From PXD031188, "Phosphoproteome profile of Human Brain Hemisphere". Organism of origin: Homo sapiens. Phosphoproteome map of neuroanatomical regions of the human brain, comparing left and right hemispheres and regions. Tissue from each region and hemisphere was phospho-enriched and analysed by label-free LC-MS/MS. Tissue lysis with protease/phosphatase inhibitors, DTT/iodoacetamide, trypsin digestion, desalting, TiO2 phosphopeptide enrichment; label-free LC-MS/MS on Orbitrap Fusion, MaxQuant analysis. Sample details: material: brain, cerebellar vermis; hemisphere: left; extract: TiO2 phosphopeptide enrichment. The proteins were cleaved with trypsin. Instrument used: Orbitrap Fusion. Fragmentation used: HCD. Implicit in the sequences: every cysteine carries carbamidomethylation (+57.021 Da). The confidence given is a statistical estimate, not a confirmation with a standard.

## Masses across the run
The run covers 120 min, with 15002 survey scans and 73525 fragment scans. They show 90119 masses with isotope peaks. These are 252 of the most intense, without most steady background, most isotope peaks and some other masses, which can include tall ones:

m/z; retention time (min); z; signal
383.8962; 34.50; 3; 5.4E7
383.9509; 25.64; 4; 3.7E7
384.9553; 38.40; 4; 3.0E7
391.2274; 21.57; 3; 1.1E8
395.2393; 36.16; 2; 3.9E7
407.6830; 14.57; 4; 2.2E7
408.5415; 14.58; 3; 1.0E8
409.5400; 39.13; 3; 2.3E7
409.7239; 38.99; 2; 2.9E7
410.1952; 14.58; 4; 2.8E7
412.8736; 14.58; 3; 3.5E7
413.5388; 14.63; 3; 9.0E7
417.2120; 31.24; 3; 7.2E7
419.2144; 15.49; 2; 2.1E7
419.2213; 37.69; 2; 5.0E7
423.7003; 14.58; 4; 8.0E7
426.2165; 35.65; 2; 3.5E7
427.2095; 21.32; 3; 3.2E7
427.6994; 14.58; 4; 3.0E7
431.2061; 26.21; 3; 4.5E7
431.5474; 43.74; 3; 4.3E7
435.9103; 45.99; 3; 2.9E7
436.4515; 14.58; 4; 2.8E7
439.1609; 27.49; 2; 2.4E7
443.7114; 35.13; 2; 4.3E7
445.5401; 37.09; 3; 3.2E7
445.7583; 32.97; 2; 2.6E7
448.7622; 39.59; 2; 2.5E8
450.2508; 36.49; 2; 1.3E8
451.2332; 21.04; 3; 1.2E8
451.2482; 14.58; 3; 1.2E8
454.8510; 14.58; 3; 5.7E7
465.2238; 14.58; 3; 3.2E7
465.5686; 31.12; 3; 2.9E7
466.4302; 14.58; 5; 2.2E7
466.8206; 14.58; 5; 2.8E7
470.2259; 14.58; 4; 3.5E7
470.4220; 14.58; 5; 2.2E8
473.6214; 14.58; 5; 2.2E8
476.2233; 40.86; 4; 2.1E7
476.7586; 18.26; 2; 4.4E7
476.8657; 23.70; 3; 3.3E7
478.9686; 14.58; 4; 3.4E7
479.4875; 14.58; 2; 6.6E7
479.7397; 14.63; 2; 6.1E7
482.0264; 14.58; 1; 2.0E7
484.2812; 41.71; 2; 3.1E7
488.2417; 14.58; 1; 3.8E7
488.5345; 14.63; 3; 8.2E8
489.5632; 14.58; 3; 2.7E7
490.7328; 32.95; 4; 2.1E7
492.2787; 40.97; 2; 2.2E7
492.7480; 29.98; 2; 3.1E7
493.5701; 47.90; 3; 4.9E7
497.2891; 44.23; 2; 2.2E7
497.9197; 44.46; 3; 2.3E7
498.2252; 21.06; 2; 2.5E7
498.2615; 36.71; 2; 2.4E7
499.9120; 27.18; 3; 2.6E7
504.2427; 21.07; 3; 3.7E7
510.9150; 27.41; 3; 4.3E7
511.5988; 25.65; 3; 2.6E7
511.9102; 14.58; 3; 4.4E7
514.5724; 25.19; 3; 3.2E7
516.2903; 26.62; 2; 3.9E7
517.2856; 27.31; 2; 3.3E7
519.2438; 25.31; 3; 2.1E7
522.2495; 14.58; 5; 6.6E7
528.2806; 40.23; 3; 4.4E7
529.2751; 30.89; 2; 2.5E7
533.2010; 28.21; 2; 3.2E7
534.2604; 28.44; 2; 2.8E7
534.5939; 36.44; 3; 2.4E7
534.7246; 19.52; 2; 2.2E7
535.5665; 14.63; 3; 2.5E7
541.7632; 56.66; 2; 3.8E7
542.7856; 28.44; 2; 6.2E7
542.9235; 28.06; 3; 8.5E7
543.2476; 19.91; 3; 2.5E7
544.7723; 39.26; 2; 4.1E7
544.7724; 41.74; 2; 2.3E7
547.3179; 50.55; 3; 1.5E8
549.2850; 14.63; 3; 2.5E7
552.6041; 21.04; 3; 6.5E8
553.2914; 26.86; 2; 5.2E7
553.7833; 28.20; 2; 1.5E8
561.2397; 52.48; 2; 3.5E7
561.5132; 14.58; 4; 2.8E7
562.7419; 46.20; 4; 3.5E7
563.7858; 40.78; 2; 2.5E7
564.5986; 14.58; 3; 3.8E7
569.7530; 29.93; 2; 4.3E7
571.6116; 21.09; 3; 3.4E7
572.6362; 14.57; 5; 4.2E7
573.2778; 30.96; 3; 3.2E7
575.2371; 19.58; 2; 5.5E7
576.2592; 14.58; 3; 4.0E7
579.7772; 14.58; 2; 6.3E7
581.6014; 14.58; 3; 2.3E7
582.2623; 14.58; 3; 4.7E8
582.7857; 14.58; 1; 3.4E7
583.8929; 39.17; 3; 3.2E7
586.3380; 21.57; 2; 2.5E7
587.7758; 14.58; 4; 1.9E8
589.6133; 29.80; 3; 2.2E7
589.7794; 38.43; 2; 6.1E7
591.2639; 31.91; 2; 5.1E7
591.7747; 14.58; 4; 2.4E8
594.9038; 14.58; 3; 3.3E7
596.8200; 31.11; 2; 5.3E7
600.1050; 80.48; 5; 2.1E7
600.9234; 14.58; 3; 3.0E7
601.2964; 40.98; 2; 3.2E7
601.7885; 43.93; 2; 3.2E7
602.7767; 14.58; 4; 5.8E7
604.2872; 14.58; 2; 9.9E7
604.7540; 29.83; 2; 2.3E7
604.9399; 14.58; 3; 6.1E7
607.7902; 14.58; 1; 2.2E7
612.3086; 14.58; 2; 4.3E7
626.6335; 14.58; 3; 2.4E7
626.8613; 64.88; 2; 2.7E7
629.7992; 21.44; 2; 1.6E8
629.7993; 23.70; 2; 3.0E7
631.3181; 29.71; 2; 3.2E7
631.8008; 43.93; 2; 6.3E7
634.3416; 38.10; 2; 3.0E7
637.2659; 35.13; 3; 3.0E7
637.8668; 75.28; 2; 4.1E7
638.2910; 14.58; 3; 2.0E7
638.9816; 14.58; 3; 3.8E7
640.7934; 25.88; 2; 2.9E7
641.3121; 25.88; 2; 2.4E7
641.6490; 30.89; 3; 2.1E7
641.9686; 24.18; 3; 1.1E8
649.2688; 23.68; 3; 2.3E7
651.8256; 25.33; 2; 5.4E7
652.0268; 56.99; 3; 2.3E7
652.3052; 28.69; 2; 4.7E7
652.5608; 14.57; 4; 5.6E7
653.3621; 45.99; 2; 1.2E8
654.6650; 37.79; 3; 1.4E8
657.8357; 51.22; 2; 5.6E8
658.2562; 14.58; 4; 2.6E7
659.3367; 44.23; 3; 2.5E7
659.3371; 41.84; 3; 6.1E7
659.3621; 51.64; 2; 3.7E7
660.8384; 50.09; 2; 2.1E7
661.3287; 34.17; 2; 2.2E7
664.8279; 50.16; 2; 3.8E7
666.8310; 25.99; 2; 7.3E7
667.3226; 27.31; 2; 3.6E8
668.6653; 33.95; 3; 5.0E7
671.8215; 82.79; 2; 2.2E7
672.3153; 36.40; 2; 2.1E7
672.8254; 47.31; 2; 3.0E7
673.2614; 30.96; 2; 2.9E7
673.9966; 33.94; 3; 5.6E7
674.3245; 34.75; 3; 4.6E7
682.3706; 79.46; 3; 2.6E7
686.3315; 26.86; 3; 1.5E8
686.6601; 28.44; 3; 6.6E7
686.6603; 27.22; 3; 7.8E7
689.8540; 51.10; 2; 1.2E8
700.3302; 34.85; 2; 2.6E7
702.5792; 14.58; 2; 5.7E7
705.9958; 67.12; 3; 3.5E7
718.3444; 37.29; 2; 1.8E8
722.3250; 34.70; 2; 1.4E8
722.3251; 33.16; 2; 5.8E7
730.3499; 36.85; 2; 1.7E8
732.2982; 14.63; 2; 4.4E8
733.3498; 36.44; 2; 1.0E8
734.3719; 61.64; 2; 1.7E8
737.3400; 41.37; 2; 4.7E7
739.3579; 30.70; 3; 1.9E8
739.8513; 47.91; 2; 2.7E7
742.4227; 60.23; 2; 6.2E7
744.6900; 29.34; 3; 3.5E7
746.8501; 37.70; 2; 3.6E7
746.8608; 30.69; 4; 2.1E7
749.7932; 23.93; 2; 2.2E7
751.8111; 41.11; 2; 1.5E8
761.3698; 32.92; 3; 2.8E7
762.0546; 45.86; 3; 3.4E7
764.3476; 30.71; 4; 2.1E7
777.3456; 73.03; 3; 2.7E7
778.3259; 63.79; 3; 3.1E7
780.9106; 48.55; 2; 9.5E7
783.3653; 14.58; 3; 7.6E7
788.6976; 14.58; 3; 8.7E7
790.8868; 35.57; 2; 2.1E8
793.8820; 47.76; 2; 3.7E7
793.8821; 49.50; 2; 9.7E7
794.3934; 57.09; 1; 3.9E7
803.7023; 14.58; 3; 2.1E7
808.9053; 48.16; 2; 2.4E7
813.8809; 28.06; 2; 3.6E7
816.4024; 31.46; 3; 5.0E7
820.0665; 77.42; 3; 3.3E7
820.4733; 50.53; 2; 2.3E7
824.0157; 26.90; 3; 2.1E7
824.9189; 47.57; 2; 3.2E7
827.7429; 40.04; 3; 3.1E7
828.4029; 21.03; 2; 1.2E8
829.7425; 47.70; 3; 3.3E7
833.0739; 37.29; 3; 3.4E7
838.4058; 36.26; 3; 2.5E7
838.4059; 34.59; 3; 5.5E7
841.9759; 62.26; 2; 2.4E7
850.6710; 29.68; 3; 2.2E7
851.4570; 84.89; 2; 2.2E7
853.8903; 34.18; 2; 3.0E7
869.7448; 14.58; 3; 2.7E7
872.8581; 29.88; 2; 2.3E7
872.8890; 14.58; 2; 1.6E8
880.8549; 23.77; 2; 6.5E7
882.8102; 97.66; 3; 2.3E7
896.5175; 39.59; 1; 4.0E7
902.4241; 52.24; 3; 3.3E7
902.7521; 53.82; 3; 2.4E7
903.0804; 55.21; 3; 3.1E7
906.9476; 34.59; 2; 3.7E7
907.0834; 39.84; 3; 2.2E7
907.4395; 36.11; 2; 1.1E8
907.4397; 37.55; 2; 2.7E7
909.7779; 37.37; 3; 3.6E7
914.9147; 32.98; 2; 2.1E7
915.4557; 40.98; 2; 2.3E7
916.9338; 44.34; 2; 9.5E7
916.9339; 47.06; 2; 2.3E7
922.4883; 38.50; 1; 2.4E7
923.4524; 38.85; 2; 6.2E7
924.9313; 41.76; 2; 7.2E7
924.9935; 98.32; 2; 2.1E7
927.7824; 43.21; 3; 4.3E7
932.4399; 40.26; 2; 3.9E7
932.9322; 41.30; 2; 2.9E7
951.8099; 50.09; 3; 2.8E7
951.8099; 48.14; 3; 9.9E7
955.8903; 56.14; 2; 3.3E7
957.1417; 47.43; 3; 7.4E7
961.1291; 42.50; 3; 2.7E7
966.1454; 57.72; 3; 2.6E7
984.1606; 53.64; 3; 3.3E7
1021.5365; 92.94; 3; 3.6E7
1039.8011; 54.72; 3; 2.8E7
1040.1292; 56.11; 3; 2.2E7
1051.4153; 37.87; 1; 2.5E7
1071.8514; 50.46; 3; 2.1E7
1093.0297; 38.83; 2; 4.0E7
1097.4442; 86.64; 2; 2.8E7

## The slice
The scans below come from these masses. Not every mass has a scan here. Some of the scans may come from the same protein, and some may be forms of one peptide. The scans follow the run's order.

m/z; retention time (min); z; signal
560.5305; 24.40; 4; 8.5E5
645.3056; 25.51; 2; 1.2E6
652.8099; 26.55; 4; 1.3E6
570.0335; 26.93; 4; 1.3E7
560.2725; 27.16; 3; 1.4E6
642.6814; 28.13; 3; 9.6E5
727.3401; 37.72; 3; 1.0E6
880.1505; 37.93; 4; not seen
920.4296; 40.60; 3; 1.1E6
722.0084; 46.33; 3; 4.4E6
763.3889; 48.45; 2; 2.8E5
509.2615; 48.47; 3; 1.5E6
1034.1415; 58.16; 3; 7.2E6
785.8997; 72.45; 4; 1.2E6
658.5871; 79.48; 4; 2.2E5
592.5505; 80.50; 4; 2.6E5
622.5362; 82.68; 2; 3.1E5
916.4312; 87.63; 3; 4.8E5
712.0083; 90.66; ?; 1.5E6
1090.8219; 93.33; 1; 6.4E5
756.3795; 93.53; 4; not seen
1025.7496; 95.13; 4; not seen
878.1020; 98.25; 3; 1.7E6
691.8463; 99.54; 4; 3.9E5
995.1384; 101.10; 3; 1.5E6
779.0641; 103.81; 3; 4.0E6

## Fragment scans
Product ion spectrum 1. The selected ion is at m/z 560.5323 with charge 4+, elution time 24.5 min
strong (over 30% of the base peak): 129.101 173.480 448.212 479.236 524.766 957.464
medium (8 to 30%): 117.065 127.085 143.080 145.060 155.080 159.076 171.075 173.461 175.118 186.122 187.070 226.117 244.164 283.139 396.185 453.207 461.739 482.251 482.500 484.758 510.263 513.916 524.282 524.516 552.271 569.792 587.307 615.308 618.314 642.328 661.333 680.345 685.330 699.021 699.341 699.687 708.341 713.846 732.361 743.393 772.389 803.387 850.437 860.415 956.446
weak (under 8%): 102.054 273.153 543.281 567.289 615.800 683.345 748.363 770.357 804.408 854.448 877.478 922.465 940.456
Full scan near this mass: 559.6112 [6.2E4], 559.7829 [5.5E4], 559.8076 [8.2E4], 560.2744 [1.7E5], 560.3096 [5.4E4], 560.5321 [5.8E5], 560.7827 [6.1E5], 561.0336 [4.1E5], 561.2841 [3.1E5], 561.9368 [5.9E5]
Labelled peaks:
mz,ion
175.118,y1
448.212,y4
618.314,y6
732.361,y7
803.387,y8
860.415,y9
957.464,y10
479.236,y10(2+)
543.281,y11(2+)
615.308,y13(2+)
708.341,y15(2+)
772.389,y16(2+)
850.437,y18(2+)
567.289,y18(3+)
642.328,y20(3+)
661.333,y21(3+)
699.021,y22(3+)
524.516,y22(4+)
145.060,b2
699.341,y15-H2O(2+)
117.065,a2
127.085,internal GP-CO
143.080,internal P[Oxidation]G-CO
155.080,internal GP
159.076,internal GE-CO
171.075,internal P[Oxidation]G
186.122,internal KG
187.070,internal GE
226.117,internal PQ
273.153,internal SGK
283.139,internal GPQ
396.185,internal P[Oxidation]GPQ
453.207,internal P[Oxidation]GPQG
510.263,internal PGANGL
552.271,internal P[Oxidation]GPQGV
102.054,immonium E
524.766,y22(4+) 13C
Leading candidate: GSP[Oxidation]GPQGVKGESGKPGANGLSGER
Confidence: 60%

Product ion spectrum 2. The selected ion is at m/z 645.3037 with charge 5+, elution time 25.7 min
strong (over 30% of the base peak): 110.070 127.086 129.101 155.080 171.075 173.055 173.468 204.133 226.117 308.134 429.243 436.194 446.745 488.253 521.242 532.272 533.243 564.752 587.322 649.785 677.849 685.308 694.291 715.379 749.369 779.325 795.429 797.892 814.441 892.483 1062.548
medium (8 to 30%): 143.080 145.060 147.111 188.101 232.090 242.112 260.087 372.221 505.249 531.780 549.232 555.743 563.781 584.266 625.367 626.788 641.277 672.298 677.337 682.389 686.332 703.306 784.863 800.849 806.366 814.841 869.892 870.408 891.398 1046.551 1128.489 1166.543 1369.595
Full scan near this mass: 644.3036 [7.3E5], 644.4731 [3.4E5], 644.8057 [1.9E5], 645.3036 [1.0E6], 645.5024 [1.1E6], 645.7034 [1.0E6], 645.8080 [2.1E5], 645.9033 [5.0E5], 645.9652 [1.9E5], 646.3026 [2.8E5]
Labelled peaks:
mz,ion
147.111,y1
204.133,y2
372.221,y4
429.243,y5
625.367,y7
682.389,y8
795.429,y9
892.483,y10
446.745,y10(2+)
1062.548,y12
531.780,y12(2+)
677.337,y15(2+)
797.892,y18(2+)
532.272,y18(3+)
173.055,b2
260.087,b3
308.134,b7(2+)
672.298,b8
694.291,b15(2+)
779.325,b17(2+)
814.841,b18(2+)
129.101,y1-H2O
1128.489,b25-H2O(2+)
145.060,a2
232.090,a3
806.366,p(4+)
226.117,internal GAP
242.112,internal P[Oxidation]GA
533.243,internal P[Oxidation]GAPGH
110.070,immonium H
Leading candidate: DGSP[Oxidation]GGKGDRGENGSP[Oxidation]GAP[Oxidation]GAPGHP[Oxidation]GPP[Oxidation]GPVGPAGK
Confidence: 20%
Next best: DGSP[Oxidation]GGKGDRGENGSP[Oxidation]GAPGAP[Oxidation]GHP[Oxidation]GPP[Oxidation]GPVGPAGK (prob. 15%)
The site of the modification is ambiguous.

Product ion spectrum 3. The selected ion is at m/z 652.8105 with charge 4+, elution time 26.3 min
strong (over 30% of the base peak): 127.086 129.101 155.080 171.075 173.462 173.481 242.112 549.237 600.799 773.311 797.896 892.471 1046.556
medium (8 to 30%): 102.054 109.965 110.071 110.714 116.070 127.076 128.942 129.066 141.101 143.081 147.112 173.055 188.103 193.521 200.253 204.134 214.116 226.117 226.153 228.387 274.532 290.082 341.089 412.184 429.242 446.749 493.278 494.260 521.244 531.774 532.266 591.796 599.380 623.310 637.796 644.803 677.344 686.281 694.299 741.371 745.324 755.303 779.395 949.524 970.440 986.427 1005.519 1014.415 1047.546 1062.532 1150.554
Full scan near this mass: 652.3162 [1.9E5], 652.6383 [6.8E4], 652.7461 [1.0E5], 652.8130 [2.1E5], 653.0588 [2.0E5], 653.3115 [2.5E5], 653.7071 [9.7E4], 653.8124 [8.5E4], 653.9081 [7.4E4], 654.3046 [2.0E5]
Labelled peaks:
mz,ion
147.112,y1
204.134,y2
429.242,y5
446.749,y10(2+)
1046.556,y12
677.344,y15(2+)
741.371,y17(2+)
797.896,y18(2+)
532.266,y18(3+)
173.055,b2
686.281,b7
773.311,b8
1014.415,b11
694.299,b23(3+)
129.101,y1-H2O
755.303,b8-H2O
986.427,a11
226.117,internal GPA
242.112,internal P[Oxidation]GA
549.237,internal P[Oxidation]GAP[Oxidation]GH
102.054,immonium E
110.071,immonium H
Leading candidate: GDRGENGSP[Oxidation]GAP[Oxidation]GAP[Oxidation]GHPGPP[Oxidation]GPVGPAGK
Confidence: 30%

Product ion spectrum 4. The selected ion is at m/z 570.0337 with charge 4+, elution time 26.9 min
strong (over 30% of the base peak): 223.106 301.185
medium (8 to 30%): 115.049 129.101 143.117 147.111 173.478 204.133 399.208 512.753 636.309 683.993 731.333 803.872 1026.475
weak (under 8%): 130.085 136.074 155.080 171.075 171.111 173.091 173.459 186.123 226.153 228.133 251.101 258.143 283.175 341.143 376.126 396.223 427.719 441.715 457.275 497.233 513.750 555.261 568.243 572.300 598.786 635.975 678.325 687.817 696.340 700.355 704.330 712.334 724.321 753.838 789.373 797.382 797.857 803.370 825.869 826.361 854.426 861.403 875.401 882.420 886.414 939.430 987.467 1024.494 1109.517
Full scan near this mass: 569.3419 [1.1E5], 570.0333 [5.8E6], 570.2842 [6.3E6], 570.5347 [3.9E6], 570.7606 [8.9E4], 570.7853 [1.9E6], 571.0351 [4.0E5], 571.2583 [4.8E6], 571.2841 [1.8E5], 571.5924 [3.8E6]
Labelled peaks:
mz,ion
147.111,y1
204.133,y2
301.185,y3
457.275,y5
572.300,y6
700.355,y8
399.208,y9(2+)
854.426,y10
427.719,y10(2+)
1024.494,y12
512.753,y12(2+)
635.975,y21(3+)
683.993,y23(3+)
115.049,b2
228.133,b3
712.334,b16(2+)
789.373,b18(2+)
939.430,b22(2+)
129.101,y1-H2O
130.085,y1-NH3
186.123,y2-H2O
283.175,y3-H2O
143.117,internal GL-CO
155.080,internal GP
171.075,internal P[Oxidation]G
171.111,internal GL
226.153,internal PK
258.143,internal LGS
341.143,internal PGAD
396.223,internal P[Oxidation]GPK
497.233,internal PGADGV
636.309,y21(3+) 13C
Leading candidate: GGLGSP[Oxidation]GPKGDKGEP[Oxidation]GGPGADGVPGK
Confidence: 60%

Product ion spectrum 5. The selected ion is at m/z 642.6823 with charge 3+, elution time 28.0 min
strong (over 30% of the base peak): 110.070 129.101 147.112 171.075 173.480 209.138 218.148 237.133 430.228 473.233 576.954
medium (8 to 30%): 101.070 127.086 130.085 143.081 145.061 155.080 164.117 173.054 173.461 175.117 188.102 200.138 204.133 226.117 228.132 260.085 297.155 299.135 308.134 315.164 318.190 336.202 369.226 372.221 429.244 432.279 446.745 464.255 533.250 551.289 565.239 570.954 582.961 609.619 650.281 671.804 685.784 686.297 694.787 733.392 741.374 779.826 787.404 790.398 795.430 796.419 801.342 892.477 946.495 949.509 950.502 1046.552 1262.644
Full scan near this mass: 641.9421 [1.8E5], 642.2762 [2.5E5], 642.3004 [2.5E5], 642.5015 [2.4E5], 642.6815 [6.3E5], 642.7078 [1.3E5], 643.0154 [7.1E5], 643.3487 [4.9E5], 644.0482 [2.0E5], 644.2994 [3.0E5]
Labelled peaks:
mz,ion
147.112,y1
218.148,y2
432.279,y4
1262.644,y11
237.133,b2
336.202,b3
464.255,b4
551.289,b5
129.101,y1-H2O
130.085,y1-NH3
200.138,y2-H2O
787.404,y14-NH3(2+)
318.190,b3-H2O
733.392,b7-H2O
209.138,a2
297.155,internal VQS-H2O
315.164,internal VQS
430.228,internal ISTQ
101.070,immonium Q
110.070,immonium H
Leading candidate: HVVQSISTQQEKETIAK
Confidence: 99%

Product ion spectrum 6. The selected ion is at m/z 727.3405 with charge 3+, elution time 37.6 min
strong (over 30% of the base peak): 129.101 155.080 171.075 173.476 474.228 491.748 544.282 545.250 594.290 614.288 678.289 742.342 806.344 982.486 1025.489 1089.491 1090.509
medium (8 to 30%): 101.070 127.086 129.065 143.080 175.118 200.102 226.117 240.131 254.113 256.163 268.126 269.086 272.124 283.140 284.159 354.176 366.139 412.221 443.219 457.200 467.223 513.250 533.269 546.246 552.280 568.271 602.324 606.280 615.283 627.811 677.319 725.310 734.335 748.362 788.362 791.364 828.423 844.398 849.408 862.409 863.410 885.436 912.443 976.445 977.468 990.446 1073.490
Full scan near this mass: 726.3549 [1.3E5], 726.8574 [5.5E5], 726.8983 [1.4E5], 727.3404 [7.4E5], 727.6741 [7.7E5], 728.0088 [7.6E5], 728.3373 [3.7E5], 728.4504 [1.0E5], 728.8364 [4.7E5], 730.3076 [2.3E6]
Labelled peaks:
mz,ion
175.118,y1
474.228,y4
678.289,y6
806.344,y7
976.445,y9
1089.491,y10
545.250,y10(2+)
129.065,b2
200.102,b3
354.176,b5
467.223,b6
734.335,b9
791.364,b10
862.409,b11
457.200,y4-NH3
614.288,y6-CH4SO
742.342,y7-CH4SO
912.443,y9-CH4SO
1025.489,y10-CH4SO
513.250,y10-CH4SO(2+)
615.283,y12-H2O(2+)
1073.490,b14-H2O
101.070,a2
226.117,internal AGP
254.113,internal GTP[Oxidation]-H2O
268.126,internal GPP[Oxidation]
272.124,internal GTP[Oxidation]
284.159,internal P[Oxidation]GL
863.410,b11 13C
Leading candidate: GAAGPP[Oxidation]GPP[Oxidation]GAAGTP[Oxidation]GLQGM[Oxidation]P[Oxidation]GER
Confidence: 60%
Next best: GAAGPPGP[Oxidation]P[Oxidation]GAAGTP[Oxidation]GLQGM[Oxidation]P[Oxidation]GER (prob. 5%)
The site of the modification is ambiguous.

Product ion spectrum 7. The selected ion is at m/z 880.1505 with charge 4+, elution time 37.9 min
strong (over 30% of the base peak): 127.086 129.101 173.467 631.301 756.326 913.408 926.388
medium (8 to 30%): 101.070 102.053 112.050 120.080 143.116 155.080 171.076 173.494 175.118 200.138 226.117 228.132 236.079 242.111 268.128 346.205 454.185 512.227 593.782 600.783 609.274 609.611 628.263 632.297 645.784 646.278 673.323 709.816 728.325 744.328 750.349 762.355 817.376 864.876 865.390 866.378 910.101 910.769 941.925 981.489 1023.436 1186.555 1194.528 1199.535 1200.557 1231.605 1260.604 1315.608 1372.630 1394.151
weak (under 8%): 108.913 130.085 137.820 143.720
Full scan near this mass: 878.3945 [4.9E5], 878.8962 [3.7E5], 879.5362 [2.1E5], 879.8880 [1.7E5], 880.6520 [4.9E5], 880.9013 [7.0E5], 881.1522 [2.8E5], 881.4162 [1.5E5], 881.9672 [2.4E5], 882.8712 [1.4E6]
Labelled peaks:
mz,ion
346.205,y4
631.301,y7
817.376,y9
1186.555,y13
593.782,y13(2+)
242.111,b3
756.326,b8
926.388,b10
1023.436,b11
512.227,b11(2+)
645.784,b14(2+)
709.816,b16(2+)
129.101,y1-H2O
130.085,y1-NH3
200.138,y2-H2O
1372.630,y31-H2O(2+)
609.274,b7-H2O
101.070,a2
728.325,a8
226.117,internal GPA
268.128,internal P[Oxidation]GP
628.263,internal P[Oxidation]GDRGE
102.053,immonium E
120.080,immonium F
Leading candidate: GAP[Oxidation]GDRGEP[Oxidation]GPP[Oxidation]GPAGFAGPP[Oxidation]GADGQP[Oxidation]GAKGEP[Oxidation]GDAGAK
Confidence: 30%

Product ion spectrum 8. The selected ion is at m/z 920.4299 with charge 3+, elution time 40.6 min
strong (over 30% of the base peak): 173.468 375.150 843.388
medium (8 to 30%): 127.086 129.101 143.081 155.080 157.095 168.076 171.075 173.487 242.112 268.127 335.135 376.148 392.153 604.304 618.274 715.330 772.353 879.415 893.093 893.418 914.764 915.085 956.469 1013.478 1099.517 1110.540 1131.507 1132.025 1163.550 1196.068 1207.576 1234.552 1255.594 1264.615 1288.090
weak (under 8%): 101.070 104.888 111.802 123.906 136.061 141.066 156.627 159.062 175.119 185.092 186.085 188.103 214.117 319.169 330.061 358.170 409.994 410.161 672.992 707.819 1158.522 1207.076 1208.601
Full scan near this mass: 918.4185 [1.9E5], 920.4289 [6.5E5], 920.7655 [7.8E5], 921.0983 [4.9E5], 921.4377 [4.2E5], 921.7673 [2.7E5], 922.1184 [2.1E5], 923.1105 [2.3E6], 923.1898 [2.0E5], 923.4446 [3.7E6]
Labelled peaks:
mz,ion
175.119,y1
319.169,y3
618.274,y6
715.330,y7
358.170,y7(2+)
772.353,y8
843.388,y9
956.469,y10
1110.540,y12
604.304,y13(2+)
1264.615,y14
186.085,b2
879.415,y19-H2O(2+)
1158.522,y25-NH3(2+)
168.076,b2-H2O
410.161,b5-NH3
101.070,a1
242.112,internal GPS
268.127,internal GPP[Oxidation]
Leading candidate: QGPSGASGERGPP[Oxidation]GP[Oxidation]MGPPGLAGPP[Oxidation]GESGR
Confidence: 15%
Next best: QGPSGASGERGPP[Oxidation]GPM[Oxidation]GPPGLAGPP[Oxidation]GESGR (prob. 10%); QGPSGASGERGP[Oxidation]P[Oxidation]GPMGPPGLAGPP[Oxidation]GESGR (prob. 10%)
The site of the modification is ambiguous.

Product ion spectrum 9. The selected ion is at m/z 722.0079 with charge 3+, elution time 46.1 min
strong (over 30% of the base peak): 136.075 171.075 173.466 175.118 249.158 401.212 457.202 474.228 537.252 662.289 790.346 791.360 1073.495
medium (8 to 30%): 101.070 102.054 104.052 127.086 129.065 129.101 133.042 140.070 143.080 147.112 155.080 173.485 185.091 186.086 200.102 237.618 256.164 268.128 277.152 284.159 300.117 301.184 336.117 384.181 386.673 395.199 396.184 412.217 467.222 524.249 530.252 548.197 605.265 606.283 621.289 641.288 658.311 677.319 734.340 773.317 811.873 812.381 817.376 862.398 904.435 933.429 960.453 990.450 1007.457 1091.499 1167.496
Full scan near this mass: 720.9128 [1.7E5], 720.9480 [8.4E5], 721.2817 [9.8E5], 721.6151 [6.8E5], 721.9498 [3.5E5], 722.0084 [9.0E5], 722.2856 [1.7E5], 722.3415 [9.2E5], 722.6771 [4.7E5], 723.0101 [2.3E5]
Labelled peaks:
mz,ion
175.118,y1
474.228,y4
237.618,y4(2+)
605.265,y5
662.289,y6
790.346,y7
960.453,y9
1073.495,y10
537.252,y10(2+)
129.065,b2
200.102,b3
467.222,b6
524.249,b7
621.289,b8
734.340,b9
791.360,b10
862.398,b11
933.429,b12
990.450,b13
1091.499,b14
457.202,y4-NH3
773.317,y7-NH3
386.673,y7-H2O(2+)
811.873,y17-H2O(2+)
101.070,a2
127.086,internal GP-CO
143.080,internal AA
155.080,internal GP
171.075,internal P[Oxidation]G
186.086,internal QG
268.128,internal GPP[Oxidation]
284.159,internal P[Oxidation]GL
300.117,internal P[Oxidation]GE
412.217,internal P[Oxidation]GLQ
102.054,immonium E
104.052,immonium M
812.381,y17-H2O(2+) 13C
Leading candidate: GAAGPP[Oxidation]GPP[Oxidation]GAAGTP[Oxidation]GLQGMP[Oxidation]GER
Confidence: 65%

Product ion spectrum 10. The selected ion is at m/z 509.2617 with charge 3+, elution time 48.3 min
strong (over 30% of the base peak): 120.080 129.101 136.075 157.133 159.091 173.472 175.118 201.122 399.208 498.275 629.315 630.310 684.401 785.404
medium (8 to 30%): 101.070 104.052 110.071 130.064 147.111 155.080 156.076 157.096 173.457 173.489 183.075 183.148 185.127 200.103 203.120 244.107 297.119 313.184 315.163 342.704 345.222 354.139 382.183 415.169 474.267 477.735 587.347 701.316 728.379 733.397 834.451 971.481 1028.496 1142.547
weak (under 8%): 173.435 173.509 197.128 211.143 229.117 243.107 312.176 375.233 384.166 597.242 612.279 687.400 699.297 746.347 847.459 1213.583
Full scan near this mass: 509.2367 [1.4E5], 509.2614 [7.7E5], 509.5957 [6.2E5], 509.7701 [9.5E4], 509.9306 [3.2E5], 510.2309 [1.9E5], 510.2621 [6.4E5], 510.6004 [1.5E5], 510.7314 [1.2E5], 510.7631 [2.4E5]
Labelled peaks:
mz,ion
175.118,y1
312.176,y2
399.208,y3
498.275,y4
629.315,y5
315.163,y5(2+)
728.379,y6
785.404,y7
971.481,y8
1142.547,y10
1213.583,y11
185.127,b2
313.184,b3
1028.496,b10
382.183,y3-NH3
477.735,y8-NH3(2+)
157.133,a2
129.101,internal GV-CO
157.096,internal GV
200.103,internal AQ
243.107,internal ANG
244.107,internal GW
415.169,internal NGWG
101.070,immonium Q
104.052,immonium M
110.071,immonium H
159.091,immonium W
Leading candidate: LAQANGWGVMVSHR
Confidence: 99%

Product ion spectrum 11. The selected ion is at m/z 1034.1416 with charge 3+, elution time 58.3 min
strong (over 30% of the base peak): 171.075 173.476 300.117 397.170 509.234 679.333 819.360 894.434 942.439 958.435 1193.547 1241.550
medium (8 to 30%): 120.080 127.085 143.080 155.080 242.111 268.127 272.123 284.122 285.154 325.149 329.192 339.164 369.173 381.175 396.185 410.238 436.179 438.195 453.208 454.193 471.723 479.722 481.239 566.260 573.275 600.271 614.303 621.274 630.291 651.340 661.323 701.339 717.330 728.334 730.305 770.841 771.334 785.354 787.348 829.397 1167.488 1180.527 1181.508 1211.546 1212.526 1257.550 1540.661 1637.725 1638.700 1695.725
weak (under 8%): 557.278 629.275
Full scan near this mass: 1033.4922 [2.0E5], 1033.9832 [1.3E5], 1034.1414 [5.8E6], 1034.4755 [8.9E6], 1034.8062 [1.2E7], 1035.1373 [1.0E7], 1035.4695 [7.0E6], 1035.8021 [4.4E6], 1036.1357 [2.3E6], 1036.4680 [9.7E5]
Labelled peaks:
mz,ion
329.192,y3
557.278,y5
614.303,y6
701.339,y7
829.397,y9
942.439,y10
471.723,y10(2+)
1241.550,y13
621.274,y13(2+)
1540.661,y16
770.841,y16(2+)
1637.725,y17
819.360,y17(2+)
1211.546,y25(2+)
679.333,b8
661.323,b8-H2O
651.340,a8
242.111,internal GAP[Oxidation]
268.127,internal GP[Oxidation]P
284.122,internal P[Oxidation]GP[Oxidation]
300.117,internal P[Oxidation]GE
325.149,internal GP[Oxidation]PG
339.164,internal P[Oxidation]PGA
381.175,internal P[Oxidation]GP[Oxidation]P
396.185,internal P[Oxidation]GPQ
397.170,internal PP[Oxidation]GE
438.195,internal P[Oxidation]GP[Oxidation]PG
453.208,internal P[Oxidation]GPQG
509.234,internal P[Oxidation]GP[Oxidation]PGA
600.271,internal P[Oxidation]GPQGF
120.080,immonium F
Leading candidate: GLP[Oxidation]GP[Oxidation]PGAP[Oxidation]GPQGFQGPP[Oxidation]GEP[Oxidation]GEP[Oxidation]GASGPMGPR
Confidence: 40%

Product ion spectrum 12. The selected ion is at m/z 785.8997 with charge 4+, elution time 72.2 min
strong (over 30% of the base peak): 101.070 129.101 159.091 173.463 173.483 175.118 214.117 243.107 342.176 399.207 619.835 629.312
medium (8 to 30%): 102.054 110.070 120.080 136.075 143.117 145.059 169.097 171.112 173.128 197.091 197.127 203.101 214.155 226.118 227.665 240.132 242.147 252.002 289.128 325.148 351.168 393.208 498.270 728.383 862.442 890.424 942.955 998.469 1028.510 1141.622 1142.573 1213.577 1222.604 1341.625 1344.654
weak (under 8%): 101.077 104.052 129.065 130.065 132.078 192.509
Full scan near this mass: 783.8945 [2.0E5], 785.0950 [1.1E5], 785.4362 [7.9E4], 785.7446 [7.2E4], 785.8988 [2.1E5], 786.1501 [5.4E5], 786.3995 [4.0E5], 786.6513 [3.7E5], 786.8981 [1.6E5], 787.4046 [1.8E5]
Against scan 10, this peptide measures about 1614.81 Da heavier. Recurring here: that scan's y1, y3, y4, y5, y6, y10 and y11.
Labelled peaks:
mz,ion
175.118,y1
399.207,y3
498.270,y4
629.312,y5
728.383,y6
393.208,y7(2+)
1028.510,y9
1142.573,y10
1213.577,y11
1341.625,y12
942.955,y17(2+)
214.117,b2
342.176,b3
197.091,b2-NH3
325.148,b3-NH3
998.469,b10-NH3
143.117,internal IG-CO
145.059,internal GS
171.112,internal IG
214.155,internal QI-CO
242.147,internal QI
243.107,internal NQ
101.070,immonium Q
102.054,immonium E
104.052,immonium M
110.070,immonium H
159.091,immonium W
Leading candidate: VNQIGSVTESLQACKLAQANGWGVMVSHR
Confidence: 90%

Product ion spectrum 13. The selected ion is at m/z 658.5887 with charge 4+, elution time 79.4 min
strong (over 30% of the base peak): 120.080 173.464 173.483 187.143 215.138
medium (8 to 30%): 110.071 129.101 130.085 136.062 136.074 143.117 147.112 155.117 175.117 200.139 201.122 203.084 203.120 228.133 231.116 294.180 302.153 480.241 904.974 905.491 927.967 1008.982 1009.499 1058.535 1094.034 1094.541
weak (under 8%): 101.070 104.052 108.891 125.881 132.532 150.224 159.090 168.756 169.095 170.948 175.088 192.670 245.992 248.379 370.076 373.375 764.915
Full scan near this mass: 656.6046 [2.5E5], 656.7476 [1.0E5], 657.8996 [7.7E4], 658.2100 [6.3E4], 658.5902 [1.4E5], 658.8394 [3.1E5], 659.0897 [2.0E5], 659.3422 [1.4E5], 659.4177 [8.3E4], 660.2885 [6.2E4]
Labelled peaks:
mz,ion
147.112,y1
294.180,y2
480.241,y4
1008.982,y16(2+)
1094.034,y18(2+)
215.138,b2
129.101,y1-H2O
130.085,y1-NH3
187.143,a2
302.153,internal VMA
104.052,immonium M
110.071,immonium H
120.080,immonium F
136.074,immonium Y
1094.541,y18(2+) 13C
Leading candidate: TLVMAVYDFDRFSKHDIIGEFK
Confidence: 90%

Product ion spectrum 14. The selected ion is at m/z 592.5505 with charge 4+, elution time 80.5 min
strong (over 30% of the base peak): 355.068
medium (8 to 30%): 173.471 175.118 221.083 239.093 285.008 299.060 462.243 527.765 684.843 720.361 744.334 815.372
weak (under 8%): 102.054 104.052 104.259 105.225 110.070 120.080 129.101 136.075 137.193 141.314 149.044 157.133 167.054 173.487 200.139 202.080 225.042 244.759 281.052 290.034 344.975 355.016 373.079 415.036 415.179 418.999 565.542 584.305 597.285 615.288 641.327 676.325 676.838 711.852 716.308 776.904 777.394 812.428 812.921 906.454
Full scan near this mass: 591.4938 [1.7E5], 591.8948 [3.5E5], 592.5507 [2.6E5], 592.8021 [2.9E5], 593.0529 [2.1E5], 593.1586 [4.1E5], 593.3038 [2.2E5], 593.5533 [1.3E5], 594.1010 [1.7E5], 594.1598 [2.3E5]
Labelled peaks:
mz,ion
175.118,y1
462.243,y7(2+)
527.765,y8(2+)
584.305,y9(2+)
641.327,y10(2+)
684.843,y11(2+)
720.361,y12(2+)
776.904,y13(2+)
812.428,y14(2+)
615.288,b6
744.334,b7
815.372,b8
906.454,y7-NH3
676.325,y11-NH3(2+)
711.852,y12-NH3(2+)
597.285,b6-H2O
415.179,internal PSTE
102.054,immonium E
104.052,immonium M
120.080,immonium F
Leading candidate: VPSTETEALASNLMGMFEKRR
Confidence: 99%

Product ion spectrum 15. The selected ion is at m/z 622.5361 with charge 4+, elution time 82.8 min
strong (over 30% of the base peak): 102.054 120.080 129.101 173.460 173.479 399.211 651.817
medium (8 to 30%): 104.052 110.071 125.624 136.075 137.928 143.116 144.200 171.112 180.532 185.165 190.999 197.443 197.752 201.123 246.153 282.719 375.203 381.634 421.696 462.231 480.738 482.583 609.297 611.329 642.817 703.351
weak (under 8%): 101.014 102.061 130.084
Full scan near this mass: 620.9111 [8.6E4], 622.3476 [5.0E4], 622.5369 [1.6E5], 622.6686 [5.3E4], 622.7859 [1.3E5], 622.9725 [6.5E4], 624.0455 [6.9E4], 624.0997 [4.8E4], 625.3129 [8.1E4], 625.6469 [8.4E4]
Labelled peaks: nothing assigned
Leading candidate: none found

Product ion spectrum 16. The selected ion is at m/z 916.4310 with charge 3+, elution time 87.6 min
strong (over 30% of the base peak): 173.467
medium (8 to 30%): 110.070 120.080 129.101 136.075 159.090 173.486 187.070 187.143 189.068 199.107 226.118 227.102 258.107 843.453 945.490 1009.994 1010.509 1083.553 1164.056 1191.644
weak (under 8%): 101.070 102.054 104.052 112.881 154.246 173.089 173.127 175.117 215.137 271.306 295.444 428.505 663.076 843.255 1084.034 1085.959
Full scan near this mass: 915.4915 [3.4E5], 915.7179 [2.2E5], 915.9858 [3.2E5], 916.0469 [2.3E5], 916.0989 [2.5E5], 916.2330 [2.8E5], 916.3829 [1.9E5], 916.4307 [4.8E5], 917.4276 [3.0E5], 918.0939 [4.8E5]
Labelled peaks:
mz,ion
175.117,y1
843.453,y14(2+)
1009.994,y17(2+)
187.070,b2
258.107,b3
102.054,immonium E
104.052,immonium M
110.070,immonium H
120.080,immonium F
136.075,immonium Y
Leading candidate: DAAYCFMSDHYLEVLREPAVFGR picked at isotope +1
Confidence: 90%

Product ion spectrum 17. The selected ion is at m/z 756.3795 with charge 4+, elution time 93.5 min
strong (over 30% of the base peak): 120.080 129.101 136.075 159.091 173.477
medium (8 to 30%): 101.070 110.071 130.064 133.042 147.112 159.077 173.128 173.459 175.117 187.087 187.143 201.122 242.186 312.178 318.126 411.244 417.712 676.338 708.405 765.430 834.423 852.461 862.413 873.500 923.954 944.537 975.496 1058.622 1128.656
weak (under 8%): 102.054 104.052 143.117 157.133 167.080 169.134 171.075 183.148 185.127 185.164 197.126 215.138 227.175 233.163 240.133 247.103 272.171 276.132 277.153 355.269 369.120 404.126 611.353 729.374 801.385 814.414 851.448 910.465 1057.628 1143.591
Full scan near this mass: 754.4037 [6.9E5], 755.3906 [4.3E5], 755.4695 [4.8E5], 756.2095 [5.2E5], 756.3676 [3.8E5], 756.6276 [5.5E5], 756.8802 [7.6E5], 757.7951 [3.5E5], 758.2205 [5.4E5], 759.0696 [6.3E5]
Labelled peaks:
mz,ion
147.112,y1
873.500,y7
944.537,y8
1057.628,y9
1128.656,y10
851.448,y15(2+)
676.338,b6
862.413,b7
975.496,b8
129.101,y1-H2O
834.423,a7
101.070,immonium Q
102.054,immonium E
133.042,immonium C(cam)
136.075,immonium Y
159.091,immonium W
1058.622,y9 13C
Leading candidate: AYRDVAWLGECDQGCLALAELLGWKK
Confidence: 90%

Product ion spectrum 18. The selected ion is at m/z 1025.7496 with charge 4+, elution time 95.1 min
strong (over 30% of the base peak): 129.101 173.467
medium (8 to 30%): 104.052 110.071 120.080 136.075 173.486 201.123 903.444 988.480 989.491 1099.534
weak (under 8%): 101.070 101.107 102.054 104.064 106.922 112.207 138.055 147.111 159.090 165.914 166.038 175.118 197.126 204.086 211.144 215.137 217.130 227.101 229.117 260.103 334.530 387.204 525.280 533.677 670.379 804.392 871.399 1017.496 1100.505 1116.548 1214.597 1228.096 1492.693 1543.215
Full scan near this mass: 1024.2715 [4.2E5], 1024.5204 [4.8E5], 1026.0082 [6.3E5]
Labelled peaks:
mz,ion
175.118,y1
988.480,y8
1116.548,y9
1228.096,y20(2+)
804.392,b7
903.444,b8
1099.534,y9-NH3
101.107,a1
101.070,immonium Q
102.054,immonium E
110.071,immonium H
120.080,immonium F
136.075,immonium Y
989.491,y8 13C
Leading candidate: KFDLGQDVIDFTGHALALYRTDDYLDQPCLETVNR picked at isotope +1
Confidence: 55%

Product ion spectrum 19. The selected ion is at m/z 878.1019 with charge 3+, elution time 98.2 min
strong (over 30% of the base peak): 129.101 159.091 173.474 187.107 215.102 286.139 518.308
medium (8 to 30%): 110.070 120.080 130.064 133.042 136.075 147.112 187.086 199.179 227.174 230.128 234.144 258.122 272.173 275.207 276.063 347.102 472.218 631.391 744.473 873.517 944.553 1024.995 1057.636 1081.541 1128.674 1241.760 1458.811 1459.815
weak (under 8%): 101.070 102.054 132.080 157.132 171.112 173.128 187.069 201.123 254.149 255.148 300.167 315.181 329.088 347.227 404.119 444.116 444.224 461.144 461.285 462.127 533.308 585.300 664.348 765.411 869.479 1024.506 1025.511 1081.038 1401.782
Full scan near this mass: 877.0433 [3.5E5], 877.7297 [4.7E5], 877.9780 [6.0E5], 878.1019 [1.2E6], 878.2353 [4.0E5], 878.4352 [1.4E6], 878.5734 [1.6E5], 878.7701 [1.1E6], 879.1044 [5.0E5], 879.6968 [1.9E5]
Against scan 17, this peptide measures about 390.21 Da lighter. Shared peaks include that scan's y1, y7, y8, y9 and y10. Moved by the same mass: that scan's b6 to 286.139 (b3 here), b7 to 472.218 (b4 here), b8 to 585.300 (b5 here).
Labelled peaks:
mz,ion
147.112,y1
275.207,y2
461.285,y3
518.308,y4
631.391,y5
744.473,y6
873.517,y7
944.553,y8
1057.636,y9
1128.674,y10
1241.760,y11
1401.782,y12
1458.811,y13
1024.506,y18(2+)
1081.038,y19(2+)
215.102,b2
286.139,b3
472.218,b4
585.300,b5
129.101,y1-H2O
187.107,a2
444.224,a4
171.112,internal VA
187.069,internal GE
199.179,internal LL-CO
227.174,internal LL
230.128,internal AW-CO
258.122,internal AW
276.063,internal CD
315.181,internal WK
329.088,internal GEC-H2O
347.102,internal GEC
404.119,internal CDQ
461.144,internal CDQG
462.127,internal GECD
101.070,immonium Q
102.054,immonium E
133.042,immonium C(cam)
159.091,immonium W
1081.541,y19(2+) 13C
1459.815,y13 13C
Leading candidate: DVAWLGECDQGCLALAELLGWKK
Confidence: 99%

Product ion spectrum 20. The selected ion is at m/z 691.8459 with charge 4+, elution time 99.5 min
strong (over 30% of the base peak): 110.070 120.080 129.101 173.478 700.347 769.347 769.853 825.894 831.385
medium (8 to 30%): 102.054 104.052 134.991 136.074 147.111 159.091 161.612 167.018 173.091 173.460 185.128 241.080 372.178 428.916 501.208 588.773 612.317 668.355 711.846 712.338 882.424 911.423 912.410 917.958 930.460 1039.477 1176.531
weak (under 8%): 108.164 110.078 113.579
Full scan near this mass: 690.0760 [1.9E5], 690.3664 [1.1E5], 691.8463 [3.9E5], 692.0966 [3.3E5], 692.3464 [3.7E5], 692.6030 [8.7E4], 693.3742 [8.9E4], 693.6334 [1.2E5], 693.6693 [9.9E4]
Labelled peaks:
mz,ion
147.111,y1
911.423,y8
1039.477,y9
1176.531,y10
588.773,y10(2+)
711.846,y12(2+)
769.347,y13(2+)
825.894,y14(2+)
882.424,y15(2+)
917.958,y16(2+)
612.317,y16(3+)
372.178,b3
700.347,b6
831.385,b7
930.460,b8
129.101,y1-H2O
241.080,b2-H2O
102.054,a1
185.128,internal AL
104.052,immonium M
110.070,immonium H
120.080,immonium F
136.074,immonium Y
769.853,y13(2+) 13C
Leading candidate: [Acetyl]-SELEKAMVALIDVFHQYSGREGDK
Confidence: 99%

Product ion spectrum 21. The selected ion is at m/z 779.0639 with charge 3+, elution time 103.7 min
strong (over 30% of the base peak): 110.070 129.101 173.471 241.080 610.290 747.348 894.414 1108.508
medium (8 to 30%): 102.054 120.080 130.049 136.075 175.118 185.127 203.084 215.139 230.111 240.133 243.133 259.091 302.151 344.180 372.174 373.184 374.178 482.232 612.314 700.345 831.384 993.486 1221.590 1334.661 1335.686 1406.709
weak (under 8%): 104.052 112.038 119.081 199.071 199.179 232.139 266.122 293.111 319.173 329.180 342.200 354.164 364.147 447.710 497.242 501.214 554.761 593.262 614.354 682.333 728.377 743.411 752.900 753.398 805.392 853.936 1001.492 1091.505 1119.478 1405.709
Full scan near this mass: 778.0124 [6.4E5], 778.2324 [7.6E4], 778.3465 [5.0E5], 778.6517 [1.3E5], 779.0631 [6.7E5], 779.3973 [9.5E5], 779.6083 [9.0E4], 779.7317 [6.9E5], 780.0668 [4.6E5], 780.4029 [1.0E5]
Relative to scan 20, this peptide measures about 429.18 Da lighter. Recurring here: scan 20's b3, b6 and b7. Moved by the same mass, divided by the ion's charge: that scan's y8 to 482.232 (y4 here), y9 to 610.290 (y5 here), y10 to 747.348 (y6 here), y10(2+) to 374.178 (y6(2+) here), y12(2+) to 497.242 (y8(2+) here).
Labelled peaks:
mz,ion
175.118,y1
232.139,y2
319.173,y3
482.232,y4
610.290,y5
747.348,y6
374.178,y6(2+)
894.414,y7
447.710,y7(2+)
993.486,y8
497.242,y8(2+)
1108.508,y9
554.761,y9(2+)
1221.590,y10
1334.661,y11
1405.709,y12
752.900,y13(2+)
853.936,y15(2+)
130.049,b1
259.091,b2
372.174,b3
501.214,b4
700.345,b6
831.384,b7
1001.492,b9
593.262,y5-NH3
241.080,b2-H2O
354.164,b3-H2O
682.333,b6-H2O
102.054,a1
344.180,a3
185.127,internal AL
203.084,internal AM
215.139,internal EL-CO
243.133,internal EL
266.122,internal HQ
302.151,internal AMV
329.180,internal EKA
342.200,internal LID
104.052,immonium M
110.070,immonium H
120.080,immonium F
136.075,immonium Y
753.398,y13(2+) 13C
1406.709,y12 13C
Leading candidate: [Acetyl]-SELEKAMVALIDVFHQYSGR
Confidence: 99%

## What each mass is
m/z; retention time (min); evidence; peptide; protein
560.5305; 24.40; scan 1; GSP[Oxidation]GPQGVKGESGKPGANGLSGER (uncertain); COL3A1, if the peptide is right
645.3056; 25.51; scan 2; DGSP[Oxidation]GGKGDRGENGSP[Oxidation]GAP[Oxidation]GAPGHP[Oxidation]GPP[Oxidation]GPVGPAGK (only a guess); COL3A1, if the peptide is right
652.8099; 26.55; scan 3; GDRGENGSP[Oxidation]GAP[Oxidation]GAP[Oxidation]GHPGPP[Oxidation]GPVGPAGK (only a guess); COL3A1, if the peptide is right
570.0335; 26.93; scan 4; GGLGSP[Oxidation]GPKGDKGEP[Oxidation]GGPGADGVPGK (uncertain); COL3A1, if the peptide is right
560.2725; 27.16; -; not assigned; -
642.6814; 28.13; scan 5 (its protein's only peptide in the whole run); HVVQSISTQQEKETIAK; ATP5PB (rests on one peptide)
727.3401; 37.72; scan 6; GAAGPP[Oxidation]GPP[Oxidation]GAAGTP[Oxidation]GLQGM[Oxidation]P[Oxidation]GER (uncertain); COL3A1, if the peptide is right
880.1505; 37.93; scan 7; GAP[Oxidation]GDRGEP[Oxidation]GPP[Oxidation]GPAGFAGPP[Oxidation]GADGQP[Oxidation]GAKGEP[Oxidation]GDAGAK (only a guess); COL1A1, if the peptide is right
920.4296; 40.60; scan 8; QGPSGASGERGPP[Oxidation]GP[Oxidation]MGPPGLAGPP[Oxidation]GESGR (only a guess); COL1A1, if the peptide is right
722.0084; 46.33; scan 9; GAAGPP[Oxidation]GPP[Oxidation]GAAGTP[Oxidation]GLQGMP[Oxidation]GER (uncertain); COL3A1, if the peptide is right
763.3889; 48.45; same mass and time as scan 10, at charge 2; LAQANGWGVMVSHR; ENO1
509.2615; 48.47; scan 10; LAQANGWGVMVSHR; ENO1
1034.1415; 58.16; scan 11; GLP[Oxidation]GP[Oxidation]PGAP[Oxidation]GPQGFQGPP[Oxidation]GEP[Oxidation]GEP[Oxidation]GASGPMGPR (only a guess); COL1A1, if the peptide is right
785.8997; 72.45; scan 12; VNQIGSVTESLQACKLAQANGWGVMVSHR; ENO1
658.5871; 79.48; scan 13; TLVMAVYDFDRFSKHDIIGEFK; SYT1
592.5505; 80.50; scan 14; VPSTETEALASNLMGMFEKRR; GDI1
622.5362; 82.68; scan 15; not assigned; -
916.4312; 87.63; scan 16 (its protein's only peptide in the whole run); DAAYCFMSDHYLEVLREPAVFGR picked at isotope +1; KBTBD11 (rests on one peptide)
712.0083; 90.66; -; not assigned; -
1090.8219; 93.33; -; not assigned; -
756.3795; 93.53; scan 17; AYRDVAWLGECDQGCLALAELLGWKK; SIRT2
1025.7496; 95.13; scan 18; KFDLGQDVIDFTGHALALYRTDDYLDQPCLETVNR picked at isotope +1 (uncertain); GDI1, if the peptide is right
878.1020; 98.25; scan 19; DVAWLGECDQGCLALAELLGWKK; SIRT2
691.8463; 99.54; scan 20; [Acetyl]-SELEKAMVALIDVFHQYSGREGDK; S100B
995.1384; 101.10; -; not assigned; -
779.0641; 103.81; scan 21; [Acetyl]-SELEKAMVALIDVFHQYSGR; S100B

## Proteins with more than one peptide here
- Scans 10 and 12: 2 peptides of Alpha-enolase (ENO1, P06733). These scans cover residues 344-372 of its 434 residues.
- Scans 17 and 19: 2 peptides of NAD-dependent protein deacetylase sirtuin-2 (SIRT2, Q8IXJ6). These scans cover residues 314-339 of its 389 residues.
- Scans 20 and 21: 2 peptides of Protein S100-B (S100B, P04271). These scans cover residues 2-25 of its 92 residues.